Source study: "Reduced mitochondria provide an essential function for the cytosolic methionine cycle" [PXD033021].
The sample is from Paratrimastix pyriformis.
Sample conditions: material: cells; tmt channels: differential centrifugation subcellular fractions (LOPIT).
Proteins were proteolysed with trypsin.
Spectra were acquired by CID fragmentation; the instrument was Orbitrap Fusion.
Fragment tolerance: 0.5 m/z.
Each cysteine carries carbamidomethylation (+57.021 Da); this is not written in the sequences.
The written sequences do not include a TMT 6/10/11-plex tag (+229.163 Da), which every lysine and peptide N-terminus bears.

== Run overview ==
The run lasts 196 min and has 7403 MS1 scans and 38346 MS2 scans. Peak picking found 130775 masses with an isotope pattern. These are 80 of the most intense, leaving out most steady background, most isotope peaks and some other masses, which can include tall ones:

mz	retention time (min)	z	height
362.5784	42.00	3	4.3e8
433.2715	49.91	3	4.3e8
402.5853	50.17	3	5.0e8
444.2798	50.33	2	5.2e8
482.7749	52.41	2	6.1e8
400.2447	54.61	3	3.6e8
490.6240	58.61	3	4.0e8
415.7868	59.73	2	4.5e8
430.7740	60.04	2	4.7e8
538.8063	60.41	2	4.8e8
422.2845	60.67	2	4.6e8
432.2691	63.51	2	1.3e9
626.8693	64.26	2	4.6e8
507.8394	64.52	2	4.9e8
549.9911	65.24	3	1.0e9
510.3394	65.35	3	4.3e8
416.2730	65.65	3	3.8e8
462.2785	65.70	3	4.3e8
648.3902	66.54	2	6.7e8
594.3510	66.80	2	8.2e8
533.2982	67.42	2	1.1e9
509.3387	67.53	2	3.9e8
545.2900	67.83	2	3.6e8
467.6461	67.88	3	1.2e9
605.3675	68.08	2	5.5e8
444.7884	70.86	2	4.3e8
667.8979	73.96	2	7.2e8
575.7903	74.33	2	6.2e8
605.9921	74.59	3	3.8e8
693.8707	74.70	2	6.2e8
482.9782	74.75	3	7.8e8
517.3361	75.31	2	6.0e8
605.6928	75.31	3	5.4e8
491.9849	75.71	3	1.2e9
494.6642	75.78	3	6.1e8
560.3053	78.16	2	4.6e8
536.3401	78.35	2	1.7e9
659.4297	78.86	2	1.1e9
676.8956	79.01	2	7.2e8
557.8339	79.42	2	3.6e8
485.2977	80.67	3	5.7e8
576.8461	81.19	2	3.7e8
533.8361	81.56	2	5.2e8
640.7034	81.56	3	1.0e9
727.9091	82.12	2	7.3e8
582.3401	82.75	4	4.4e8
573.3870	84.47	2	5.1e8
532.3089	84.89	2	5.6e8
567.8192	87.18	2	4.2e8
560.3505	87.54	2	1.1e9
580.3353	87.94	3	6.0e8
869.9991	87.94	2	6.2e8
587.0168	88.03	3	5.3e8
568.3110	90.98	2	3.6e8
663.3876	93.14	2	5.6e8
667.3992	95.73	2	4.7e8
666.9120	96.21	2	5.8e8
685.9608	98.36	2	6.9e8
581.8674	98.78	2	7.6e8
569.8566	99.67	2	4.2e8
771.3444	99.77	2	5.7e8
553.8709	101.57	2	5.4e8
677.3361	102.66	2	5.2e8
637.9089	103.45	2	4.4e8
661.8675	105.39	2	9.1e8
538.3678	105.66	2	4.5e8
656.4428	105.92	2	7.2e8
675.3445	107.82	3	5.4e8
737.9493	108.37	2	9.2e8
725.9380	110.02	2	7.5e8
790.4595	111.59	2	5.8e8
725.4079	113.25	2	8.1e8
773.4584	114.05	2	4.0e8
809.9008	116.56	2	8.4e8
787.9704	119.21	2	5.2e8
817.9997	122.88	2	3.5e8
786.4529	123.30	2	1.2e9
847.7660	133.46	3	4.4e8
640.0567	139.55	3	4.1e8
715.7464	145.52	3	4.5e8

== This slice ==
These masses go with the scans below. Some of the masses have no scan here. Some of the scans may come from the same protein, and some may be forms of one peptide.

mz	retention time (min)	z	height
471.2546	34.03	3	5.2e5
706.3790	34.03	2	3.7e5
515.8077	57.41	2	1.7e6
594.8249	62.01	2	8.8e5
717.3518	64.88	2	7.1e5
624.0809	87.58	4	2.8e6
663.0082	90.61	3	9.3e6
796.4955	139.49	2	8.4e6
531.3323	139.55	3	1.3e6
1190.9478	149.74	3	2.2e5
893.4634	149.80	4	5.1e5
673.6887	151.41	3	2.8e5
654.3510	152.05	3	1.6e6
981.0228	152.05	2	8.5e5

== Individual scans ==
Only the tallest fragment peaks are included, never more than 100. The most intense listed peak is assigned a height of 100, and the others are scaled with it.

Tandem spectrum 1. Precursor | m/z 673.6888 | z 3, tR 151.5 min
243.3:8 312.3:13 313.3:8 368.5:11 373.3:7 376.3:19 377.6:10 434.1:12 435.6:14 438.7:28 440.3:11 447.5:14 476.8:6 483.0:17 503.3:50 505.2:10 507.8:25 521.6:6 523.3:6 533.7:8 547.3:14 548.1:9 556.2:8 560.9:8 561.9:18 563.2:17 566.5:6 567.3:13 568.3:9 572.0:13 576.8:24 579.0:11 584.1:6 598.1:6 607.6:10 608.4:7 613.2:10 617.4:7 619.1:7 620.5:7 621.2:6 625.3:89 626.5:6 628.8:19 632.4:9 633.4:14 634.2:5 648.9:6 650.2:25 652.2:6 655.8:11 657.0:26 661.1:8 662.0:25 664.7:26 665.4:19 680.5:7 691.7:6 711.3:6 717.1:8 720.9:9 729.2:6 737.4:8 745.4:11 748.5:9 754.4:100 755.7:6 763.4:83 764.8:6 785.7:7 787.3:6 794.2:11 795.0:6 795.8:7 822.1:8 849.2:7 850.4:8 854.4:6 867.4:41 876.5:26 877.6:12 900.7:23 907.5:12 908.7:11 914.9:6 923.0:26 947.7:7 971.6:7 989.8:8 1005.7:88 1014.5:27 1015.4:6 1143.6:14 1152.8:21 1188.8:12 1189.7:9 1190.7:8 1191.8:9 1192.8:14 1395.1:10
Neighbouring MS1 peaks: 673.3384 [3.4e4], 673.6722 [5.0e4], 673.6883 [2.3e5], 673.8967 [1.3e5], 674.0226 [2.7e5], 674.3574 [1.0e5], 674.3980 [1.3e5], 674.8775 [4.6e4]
Rank 1: FADSILEFLEGQQHR
Confidence in the match: 99%
Source protein: MJ1316 RNA cyclic group end recognition domain-containing protein (PAPYR_4145, A0ABQ8UPW9)
Explained peaks:
y2+ 312.3
y7++ 434.1
y3+ 440.3
b7++ 503.3
y8++ 507.8
b3+ or y9-H2O++ 563.2
y4+ 568.3
b8++ 576.8
y5+ 625.3
y10++ 628.8
b9++ 633.4
b4+ 650.2
y12++ 729.2
y6-NH3+ 737.4
b5-H2O+ 745.4
y6+ 754.4
b5+ 763.4
y14++ 822.1
y7-NH3+ 850.4
b13++ 854.4
y7+ 867.4
b6+ 876.5
b6+ iso1 877.6
b14++ 923.0
b7+ 1005.7
y8+ 1014.5
y8+ iso1 1015.4
y9+ 1143.6

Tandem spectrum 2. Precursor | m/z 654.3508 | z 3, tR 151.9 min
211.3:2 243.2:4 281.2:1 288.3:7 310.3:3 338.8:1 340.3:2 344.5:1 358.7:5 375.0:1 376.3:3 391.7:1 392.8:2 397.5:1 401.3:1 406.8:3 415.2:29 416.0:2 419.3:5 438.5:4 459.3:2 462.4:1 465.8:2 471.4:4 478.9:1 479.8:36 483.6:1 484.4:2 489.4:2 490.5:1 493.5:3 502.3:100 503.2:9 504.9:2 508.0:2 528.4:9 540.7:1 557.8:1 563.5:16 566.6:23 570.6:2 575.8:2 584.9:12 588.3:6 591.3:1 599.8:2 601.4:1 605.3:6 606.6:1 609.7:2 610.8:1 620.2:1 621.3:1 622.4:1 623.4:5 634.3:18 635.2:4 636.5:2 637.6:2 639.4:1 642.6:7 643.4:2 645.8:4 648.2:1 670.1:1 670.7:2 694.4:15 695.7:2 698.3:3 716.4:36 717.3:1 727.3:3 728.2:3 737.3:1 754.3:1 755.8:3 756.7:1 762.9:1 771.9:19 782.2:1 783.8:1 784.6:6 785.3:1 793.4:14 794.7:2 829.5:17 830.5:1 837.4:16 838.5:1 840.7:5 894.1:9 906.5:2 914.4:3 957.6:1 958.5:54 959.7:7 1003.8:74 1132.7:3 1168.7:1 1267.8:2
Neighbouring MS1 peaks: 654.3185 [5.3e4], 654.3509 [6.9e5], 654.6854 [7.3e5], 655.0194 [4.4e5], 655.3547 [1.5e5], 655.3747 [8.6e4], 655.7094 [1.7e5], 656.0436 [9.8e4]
Rank 1: NDEQLEPLVQFMLR
Confidence in the match: 99%
Source protein: U3 small nucleolar RNA-associated protein 15 (PAPYR_1865, A0ABQ8UVH2)
Explained peaks:
y2+ 288.3
b5++ 415.2
y3+ 419.3
b2+ 459.3
b6++ 479.8
y8++ 502.3
b7++ 528.4
y9++ or y4+ 566.6
b8++ 584.9
b3+ 588.3
y10++ 623.4
b9++ 634.3
y5+ 694.4
b4+ 716.4
b4+ iso1 717.3
b11++ 771.9
y6+ 793.4
b5+ 829.5
b5+ iso1 830.5
b12++ 837.4
b13++ 894.1
y7+ 906.5
b6+ 958.5
b6+ iso1 959.7
y8+ 1003.8
y9+ 1132.7
b9+ 1267.8

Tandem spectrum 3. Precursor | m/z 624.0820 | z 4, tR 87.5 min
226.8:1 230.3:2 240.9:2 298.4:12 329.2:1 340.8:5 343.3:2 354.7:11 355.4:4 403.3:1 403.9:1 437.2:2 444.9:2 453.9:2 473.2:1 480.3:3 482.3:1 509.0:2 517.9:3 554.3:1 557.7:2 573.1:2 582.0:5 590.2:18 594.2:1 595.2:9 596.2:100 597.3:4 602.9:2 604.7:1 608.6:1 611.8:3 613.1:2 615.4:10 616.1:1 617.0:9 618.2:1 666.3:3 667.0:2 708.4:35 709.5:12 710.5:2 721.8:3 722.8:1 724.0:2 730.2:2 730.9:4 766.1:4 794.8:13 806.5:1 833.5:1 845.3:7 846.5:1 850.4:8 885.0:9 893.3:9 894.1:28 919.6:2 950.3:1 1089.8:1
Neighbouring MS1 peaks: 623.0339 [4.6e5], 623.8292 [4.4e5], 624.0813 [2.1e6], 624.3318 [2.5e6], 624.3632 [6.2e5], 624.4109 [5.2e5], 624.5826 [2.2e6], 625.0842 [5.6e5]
Rank 1: LHDLPTGAQVGQLTGHSDYVR
Confidence in the match: 99%
Source protein: U3 small nucleolar RNA-associated protein 15 (PAPYR_1865, A0ABQ8UVH2)
Explained peaks:
b2++ 240.9
b3++ 298.4
b4++ 354.7
b2+ 480.3
b8++ 517.9
b9++ 582.0
y17-H2O+++ 590.2
b3+ 595.2
y17+++ 596.2
y11++ 617.0
b4+ 708.4
b4+ iso1 709.5
b12++ 724.0
y14++ 766.1
y15++ 794.8
y16++ 845.3
b15-H2O++ 850.4
y17++ 893.3

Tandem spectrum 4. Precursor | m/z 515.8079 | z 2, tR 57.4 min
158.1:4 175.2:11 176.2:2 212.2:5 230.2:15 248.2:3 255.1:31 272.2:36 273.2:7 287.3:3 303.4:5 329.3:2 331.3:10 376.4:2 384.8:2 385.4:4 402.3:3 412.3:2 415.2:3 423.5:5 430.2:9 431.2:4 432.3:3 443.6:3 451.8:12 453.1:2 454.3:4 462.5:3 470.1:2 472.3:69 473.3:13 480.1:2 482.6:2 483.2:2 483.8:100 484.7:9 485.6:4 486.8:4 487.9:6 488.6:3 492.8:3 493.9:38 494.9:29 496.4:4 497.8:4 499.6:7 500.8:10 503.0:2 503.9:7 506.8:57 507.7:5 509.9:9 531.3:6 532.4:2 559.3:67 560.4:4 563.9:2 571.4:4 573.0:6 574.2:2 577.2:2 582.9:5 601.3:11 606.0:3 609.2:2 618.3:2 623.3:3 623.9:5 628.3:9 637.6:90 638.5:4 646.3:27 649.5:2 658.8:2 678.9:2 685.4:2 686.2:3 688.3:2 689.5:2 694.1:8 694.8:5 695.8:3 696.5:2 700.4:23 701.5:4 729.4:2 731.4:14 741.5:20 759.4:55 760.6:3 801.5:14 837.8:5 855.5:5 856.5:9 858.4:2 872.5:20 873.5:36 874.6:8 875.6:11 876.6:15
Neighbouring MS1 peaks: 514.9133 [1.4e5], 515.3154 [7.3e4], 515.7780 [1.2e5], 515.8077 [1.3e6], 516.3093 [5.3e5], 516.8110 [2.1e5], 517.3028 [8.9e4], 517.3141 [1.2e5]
Rank 1: TDISIPR
Confidence in the match: 60%
Source protein: Regulator of telomere elongation helicase 1 (PAPYR_2385, A0ABQ8UQ93), if the peptide is right
Explained peaks:
y1-NH3+ 158.1
y1+ 175.2
y2-NH3+ 255.1
y2+ 272.2
b1+ 331.3
y4-H2O+ 454.3
y4+ 472.3
y4+ iso1 473.3
prec-H2O++ 506.8
a3+ 531.3
b3+ 559.3
b3+ iso1 560.4
b4-H2O+ 628.3
b4+ 646.3
y6+ 700.4
y6+ iso1 701.5
a5+ 731.4
b5-H2O+ 741.5
b5+ 759.4
b5+ iso1 760.6
b6+ 856.5

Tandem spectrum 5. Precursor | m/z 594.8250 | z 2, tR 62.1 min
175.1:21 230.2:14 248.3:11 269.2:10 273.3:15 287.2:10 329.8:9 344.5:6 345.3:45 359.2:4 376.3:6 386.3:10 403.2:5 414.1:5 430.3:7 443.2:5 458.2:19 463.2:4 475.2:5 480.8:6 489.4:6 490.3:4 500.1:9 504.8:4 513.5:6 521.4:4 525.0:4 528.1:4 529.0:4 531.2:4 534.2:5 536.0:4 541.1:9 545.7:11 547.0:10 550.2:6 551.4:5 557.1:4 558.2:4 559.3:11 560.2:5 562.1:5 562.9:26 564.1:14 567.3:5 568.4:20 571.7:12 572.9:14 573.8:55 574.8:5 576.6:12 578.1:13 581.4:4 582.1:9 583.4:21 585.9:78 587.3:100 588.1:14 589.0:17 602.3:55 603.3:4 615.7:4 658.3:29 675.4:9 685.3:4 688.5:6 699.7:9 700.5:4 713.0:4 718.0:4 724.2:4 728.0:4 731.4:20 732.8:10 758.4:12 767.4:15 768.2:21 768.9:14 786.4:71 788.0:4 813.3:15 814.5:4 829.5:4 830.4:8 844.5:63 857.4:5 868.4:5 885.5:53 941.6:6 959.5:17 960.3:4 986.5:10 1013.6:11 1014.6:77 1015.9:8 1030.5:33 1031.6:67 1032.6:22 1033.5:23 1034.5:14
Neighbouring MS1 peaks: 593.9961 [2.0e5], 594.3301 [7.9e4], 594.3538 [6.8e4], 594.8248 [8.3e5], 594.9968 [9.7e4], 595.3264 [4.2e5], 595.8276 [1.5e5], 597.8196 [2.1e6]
Rank 1: DLEAQVER
Confidence in the match: 98%
Source protein: MJ1316 RNA cyclic group end recognition domain-containing protein (PAPYR_4145, A0ABQ8UPW9)
Explained peaks:
y1+ 175.1
y2-NH3+ 287.2
b1+ 345.3
y3-NH3+ 386.3
y3+ 403.2
a2+ 430.3
b2+ 458.2
y4+ 531.2
a3+ 559.3
prec-H2O++ 585.9
b3+ 587.3
b3+ iso1 588.1
y5+ 602.3
y5+ iso1 603.3
b4+ 658.3
y6+ 731.4
b5+ 786.4
y7+ 844.5
b6-NH3+ 868.4
b6+ 885.5
b7+ 1014.6

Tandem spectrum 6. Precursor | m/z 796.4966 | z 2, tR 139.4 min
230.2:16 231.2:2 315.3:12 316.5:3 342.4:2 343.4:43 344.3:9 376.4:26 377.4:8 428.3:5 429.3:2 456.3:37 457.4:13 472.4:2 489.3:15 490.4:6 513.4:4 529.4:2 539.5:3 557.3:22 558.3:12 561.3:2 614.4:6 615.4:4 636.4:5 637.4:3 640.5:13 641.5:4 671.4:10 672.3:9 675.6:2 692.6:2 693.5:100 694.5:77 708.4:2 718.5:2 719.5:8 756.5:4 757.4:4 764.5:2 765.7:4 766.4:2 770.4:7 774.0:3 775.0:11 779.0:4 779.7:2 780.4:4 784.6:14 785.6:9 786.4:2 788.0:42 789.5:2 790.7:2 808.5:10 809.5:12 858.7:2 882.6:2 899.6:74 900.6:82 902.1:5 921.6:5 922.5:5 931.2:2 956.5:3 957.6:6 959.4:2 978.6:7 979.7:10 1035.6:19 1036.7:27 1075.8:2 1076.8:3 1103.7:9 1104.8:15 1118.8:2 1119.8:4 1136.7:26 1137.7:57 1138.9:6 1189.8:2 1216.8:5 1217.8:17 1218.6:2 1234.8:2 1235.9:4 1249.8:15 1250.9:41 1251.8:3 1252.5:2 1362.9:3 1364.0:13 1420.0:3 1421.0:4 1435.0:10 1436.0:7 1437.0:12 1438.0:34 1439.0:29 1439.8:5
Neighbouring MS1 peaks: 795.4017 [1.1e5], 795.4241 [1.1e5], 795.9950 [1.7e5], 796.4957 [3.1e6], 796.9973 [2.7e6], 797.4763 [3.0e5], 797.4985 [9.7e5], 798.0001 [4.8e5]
Rank 1: LITGGLDGFLK
Confidence in the match: 99%
Source protein: U3 small nucleolar RNA-associated protein 15 (PAPYR_1865, A0ABQ8UVH2)
Explained peaks:
a1+ 315.3
b1+ 343.4
y1+ 376.4
y1+ iso1 377.4
a2+ 428.3
b2+ 456.3
b2+ iso1 457.4
y2-NH3+ 472.4
y2+ 489.3
y2+ iso1 490.4
b3-H2O+ 539.5
b3+ 557.3
b4+ 614.4
y3+ 636.4
b5+ 671.4
y4+ 693.5
b6-H2O+ 766.4
b6+ 784.6
b6+ iso1 785.6
prec-H2O++ 788.0
y5+ 808.5
b7+ 899.6
y6+ 921.6
b8+ 956.5
y7+ 978.6
y8+ 1035.6
a9+ 1075.8
b9+ 1103.7
y9-NH3+ 1119.8
y9+ 1136.7
b10+ 1216.8
y10+ 1249.8

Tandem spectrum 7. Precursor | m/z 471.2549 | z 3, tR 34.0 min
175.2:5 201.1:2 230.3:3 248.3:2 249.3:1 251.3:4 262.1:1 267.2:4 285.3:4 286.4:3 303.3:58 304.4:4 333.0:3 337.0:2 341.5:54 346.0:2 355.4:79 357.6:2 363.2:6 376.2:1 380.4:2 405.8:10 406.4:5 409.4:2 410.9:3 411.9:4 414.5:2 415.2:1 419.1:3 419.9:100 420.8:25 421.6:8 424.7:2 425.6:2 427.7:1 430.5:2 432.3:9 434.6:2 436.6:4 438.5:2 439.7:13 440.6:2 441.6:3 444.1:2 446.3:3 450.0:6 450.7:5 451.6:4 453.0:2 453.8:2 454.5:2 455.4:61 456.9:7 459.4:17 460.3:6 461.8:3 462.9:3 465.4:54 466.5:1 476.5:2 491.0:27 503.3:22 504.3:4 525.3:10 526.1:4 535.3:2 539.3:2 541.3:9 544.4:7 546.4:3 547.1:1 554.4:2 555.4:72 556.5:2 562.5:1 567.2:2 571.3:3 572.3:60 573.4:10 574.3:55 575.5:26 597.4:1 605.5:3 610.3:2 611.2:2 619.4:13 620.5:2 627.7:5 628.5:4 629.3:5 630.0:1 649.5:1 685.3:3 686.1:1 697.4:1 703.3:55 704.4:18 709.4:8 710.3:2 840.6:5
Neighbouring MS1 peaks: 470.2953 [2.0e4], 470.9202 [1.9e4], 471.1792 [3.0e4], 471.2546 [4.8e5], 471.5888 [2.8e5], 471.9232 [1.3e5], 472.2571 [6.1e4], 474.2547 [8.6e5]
Rank 1: TQLHEAAEQR
Confidence in the match: 99%
Source protein: MJ1316 RNA cyclic group end recognition domain-containing protein (PAPYR_4145, A0ABQ8UPW9)
Explained peaks:
y1+ 175.2
y2+ or a1+ 303.3
b4++ 355.4
b5++ 419.9
y3+ 432.3
b6++ 455.4
b2+ 459.4
b2+ iso1 460.3
prec-H2O+++ 465.4
b7++ 491.0
y4+ 503.3
y4+ iso1 504.3
y9++ 541.3
a3+ 544.4
b3-H2O+ 554.4
b8++ 555.4
b3+ 572.3
b3+ iso1 573.4
y5+ 574.3
b9++ 619.4
y6+ 703.3
y6+ iso1 704.4
b4+ 709.4
b4+ iso1 710.3

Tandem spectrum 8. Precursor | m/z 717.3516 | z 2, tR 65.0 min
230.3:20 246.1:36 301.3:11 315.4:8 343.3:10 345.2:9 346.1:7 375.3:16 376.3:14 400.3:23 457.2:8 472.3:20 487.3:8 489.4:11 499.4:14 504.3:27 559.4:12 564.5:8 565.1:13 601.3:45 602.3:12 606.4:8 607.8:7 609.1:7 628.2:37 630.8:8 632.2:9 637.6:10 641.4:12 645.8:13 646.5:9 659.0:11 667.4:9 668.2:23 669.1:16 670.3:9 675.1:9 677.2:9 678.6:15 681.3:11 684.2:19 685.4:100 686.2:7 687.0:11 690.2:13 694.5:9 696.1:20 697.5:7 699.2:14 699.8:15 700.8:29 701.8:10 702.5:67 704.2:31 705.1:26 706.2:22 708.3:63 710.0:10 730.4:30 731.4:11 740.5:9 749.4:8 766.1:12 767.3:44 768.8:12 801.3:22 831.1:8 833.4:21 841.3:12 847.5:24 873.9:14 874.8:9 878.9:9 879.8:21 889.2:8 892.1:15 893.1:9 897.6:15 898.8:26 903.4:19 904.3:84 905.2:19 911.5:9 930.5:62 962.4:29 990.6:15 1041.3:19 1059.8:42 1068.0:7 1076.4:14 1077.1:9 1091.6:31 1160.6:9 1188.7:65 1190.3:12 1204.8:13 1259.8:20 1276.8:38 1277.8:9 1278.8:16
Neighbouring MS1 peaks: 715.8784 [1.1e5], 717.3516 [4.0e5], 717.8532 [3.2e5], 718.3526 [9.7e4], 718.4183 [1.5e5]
Rank 1: LEEEAEEEAR
Confidence in the match: 99%
Source protein: MJ1316 RNA cyclic group end recognition domain-containing protein (PAPYR_4145, A0ABQ8UPW9)
Explained peaks:
y2+ 246.1
a1+ 315.4
b1+ 343.3
y3+ 375.3
b2+ 472.3
y4-NH3+ 487.3
y4+ 504.3
b3+ 601.3
b3+ iso1 602.3
y6+ 704.2
prec-H2O++ 708.3
b4+ 730.4
b4+ iso1 731.4
b5+ 801.3
y7+ 833.4
b6+ 930.5
y8+ 962.4
b7+ 1059.8
y9+ 1091.6
b8+ 1188.7
b9+ 1259.8

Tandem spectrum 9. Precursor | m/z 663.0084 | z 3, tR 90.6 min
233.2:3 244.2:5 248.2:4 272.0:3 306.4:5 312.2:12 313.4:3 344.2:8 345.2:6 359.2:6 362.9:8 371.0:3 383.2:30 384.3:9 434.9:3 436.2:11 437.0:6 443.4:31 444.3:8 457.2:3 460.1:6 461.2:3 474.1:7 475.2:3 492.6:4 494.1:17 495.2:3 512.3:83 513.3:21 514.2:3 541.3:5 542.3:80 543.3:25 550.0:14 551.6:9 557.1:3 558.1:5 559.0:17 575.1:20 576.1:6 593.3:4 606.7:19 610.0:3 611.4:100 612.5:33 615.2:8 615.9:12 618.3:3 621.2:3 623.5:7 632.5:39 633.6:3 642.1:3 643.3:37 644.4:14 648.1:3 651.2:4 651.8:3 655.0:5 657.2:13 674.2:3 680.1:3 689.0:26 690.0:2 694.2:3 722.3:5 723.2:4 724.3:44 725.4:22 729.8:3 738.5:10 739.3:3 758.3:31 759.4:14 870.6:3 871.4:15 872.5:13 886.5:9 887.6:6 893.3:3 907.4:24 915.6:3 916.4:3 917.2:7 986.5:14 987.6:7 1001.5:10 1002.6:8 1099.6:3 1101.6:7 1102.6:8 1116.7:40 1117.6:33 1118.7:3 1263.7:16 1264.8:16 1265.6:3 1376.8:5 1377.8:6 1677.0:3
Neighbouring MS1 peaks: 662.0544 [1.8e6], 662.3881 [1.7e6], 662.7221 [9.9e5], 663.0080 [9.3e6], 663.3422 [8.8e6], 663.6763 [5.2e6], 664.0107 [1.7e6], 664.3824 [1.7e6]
Rank 1: NVVTDQDDFLVEAHR
Confidence in the match: 99%
Source protein: U3 small nucleolar RNA-associated protein 15 (PAPYR_1865, A0ABQ8UVH2)
Explained peaks:
y5++ 306.4
y2+ 312.2
b1+ 344.2
y6++ 362.9
y3+ 383.2
y3+ iso1 384.3
y7++ 436.2
b2+ 443.4
b2+ iso1 444.3
y8++ 494.1
y4+ 512.3
y4+ iso1 513.3
b3+ 542.3
b3+ iso1 543.3
b8-H2O++ 550.0
y9++ 551.6
b8++ 559.0
y5-H2O+ 593.3
y10-H2O++ or y10-NH3++ 606.7
y5+ 611.4
y5+ iso1 612.5
b9++ 632.5
b4+ 643.3
b4+ iso1 644.4
prec-H2O+++ 657.2
b10++ 689.0
y6+ 724.3
y6+ iso1 725.4
b11++ 738.5
b5+ 758.3
b5+ iso1 759.4
y7+ 871.4
b6+ 886.5
b6+ iso1 887.6
b14++ 907.4
y8+ 986.5
y8+ iso1 987.6
b7+ 1001.5
b7+ iso1 1002.6
y9+ 1101.6
b8+ 1116.7
b8+ iso1 1117.6
b9+ 1263.7
b9+ iso1 1264.8
b10+ 1376.8

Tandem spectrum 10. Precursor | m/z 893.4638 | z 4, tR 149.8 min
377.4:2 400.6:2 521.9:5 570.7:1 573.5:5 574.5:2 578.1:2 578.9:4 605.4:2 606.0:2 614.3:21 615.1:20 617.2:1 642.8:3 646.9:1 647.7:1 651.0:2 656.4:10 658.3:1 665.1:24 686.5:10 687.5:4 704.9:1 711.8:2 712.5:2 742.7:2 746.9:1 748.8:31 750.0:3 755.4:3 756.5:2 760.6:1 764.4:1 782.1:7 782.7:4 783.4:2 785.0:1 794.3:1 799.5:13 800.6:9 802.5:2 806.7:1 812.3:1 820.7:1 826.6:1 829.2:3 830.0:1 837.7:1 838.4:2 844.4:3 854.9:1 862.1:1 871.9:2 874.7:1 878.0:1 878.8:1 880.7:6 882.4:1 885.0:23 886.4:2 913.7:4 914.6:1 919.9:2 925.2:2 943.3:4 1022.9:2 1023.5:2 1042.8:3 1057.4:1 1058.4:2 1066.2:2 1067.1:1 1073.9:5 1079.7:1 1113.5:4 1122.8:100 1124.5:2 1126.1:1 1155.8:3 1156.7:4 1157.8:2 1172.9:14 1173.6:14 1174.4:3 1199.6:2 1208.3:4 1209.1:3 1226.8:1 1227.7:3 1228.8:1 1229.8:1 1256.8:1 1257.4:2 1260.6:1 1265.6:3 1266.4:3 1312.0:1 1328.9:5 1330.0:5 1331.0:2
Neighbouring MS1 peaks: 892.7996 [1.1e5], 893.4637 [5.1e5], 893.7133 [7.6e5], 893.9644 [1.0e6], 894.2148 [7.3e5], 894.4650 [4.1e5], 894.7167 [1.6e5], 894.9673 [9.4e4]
Rank 1: FPVLINENATPTCIDFSPVAPHDFAVTGGVR
Confidence in the match: 99%
Source protein: U3 small nucleolar RNA-associated protein 15 (PAPYR_1865, A0ABQ8UVH2)
Explained peaks:
b3+ 573.5
b3+ iso1 574.5
b10++ 665.1
b4+ 686.5
b4+ iso1 687.5
y21+++ 748.8
y15++ 755.4
b5+ 799.5
y16++ 829.2
b6+ 913.7
b6+ iso1 914.6
b7+ 1042.8
y11+ 1155.8
b8+ 1156.7
b8+ iso1 1157.8
y22++ 1172.9
y23++ 1208.3
b9+ 1227.7
b9+ iso1 1228.8
b21++ 1257.4
b10+ 1328.9

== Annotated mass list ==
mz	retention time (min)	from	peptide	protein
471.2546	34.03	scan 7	TQLHEAAEQR	MJ1316 RNA cyclic group end recognition domain-containing protein (A0ABQ8UPW9)
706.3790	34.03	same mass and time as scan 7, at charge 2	TQLHEAAEQR	MJ1316 RNA cyclic group end recognition domain-containing protein (A0ABQ8UPW9)
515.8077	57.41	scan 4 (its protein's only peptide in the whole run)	TDISIPR (uncertain)	Regulator of telomere elongation helicase 1 (A0ABQ8UQ93), if the peptide is right (rests on one peptide)
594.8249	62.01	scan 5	DLEAQVER	MJ1316 RNA cyclic group end recognition domain-containing protein (A0ABQ8UPW9)
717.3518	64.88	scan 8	LEEEAEEEAR	MJ1316 RNA cyclic group end recognition domain-containing protein (A0ABQ8UPW9)
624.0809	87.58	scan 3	LHDLPTGAQVGQLTGHSDYVR	U3 small nucleolar RNA-associated protein 15 (A0ABQ8UVH2)
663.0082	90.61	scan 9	NVVTDQDDFLVEAHR	U3 small nucleolar RNA-associated protein 15 (A0ABQ8UVH2)
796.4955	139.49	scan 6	LITGGLDGFLK	U3 small nucleolar RNA-associated protein 15 (A0ABQ8UVH2)
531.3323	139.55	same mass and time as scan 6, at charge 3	LITGGLDGFLK	U3 small nucleolar RNA-associated protein 15 (A0ABQ8UVH2)
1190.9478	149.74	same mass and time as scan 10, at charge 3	FPVLINENATPTCIDFSPVAPHDFAVTGGVR	U3 small nucleolar RNA-associated protein 15 (A0ABQ8UVH2)
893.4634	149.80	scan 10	FPVLINENATPTCIDFSPVAPHDFAVTGGVR	U3 small nucleolar RNA-associated protein 15 (A0ABQ8UVH2)
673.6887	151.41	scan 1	FADSILEFLEGQQHR	MJ1316 RNA cyclic group end recognition domain-containing protein (A0ABQ8UPW9)
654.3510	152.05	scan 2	NDEQLEPLVQFMLR	U3 small nucleolar RNA-associated protein 15 (A0ABQ8UVH2)
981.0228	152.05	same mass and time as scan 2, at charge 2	NDEQLEPLVQFMLR	U3 small nucleolar RNA-associated protein 15 (A0ABQ8UVH2)

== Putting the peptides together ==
- Scans 1, 5, 7 and 8: 4 peptides of MJ1316 RNA cyclic group end recognition domain-containing protein (PAPYR_4145, A0ABQ8UPW9). These scans cover residues 69-83, 388-395, 410-419 and 577-586 of its 1347 residues.
- Scans 2, 3, 6, 9 and 10: 5 peptides of U3 small nucleolar RNA-associated protein 15 (PAPYR_1865, A0ABQ8UVH2). These scans cover residues 65-95, 182-202, 311-321, 416-430 and 483-496 of its 606 residues.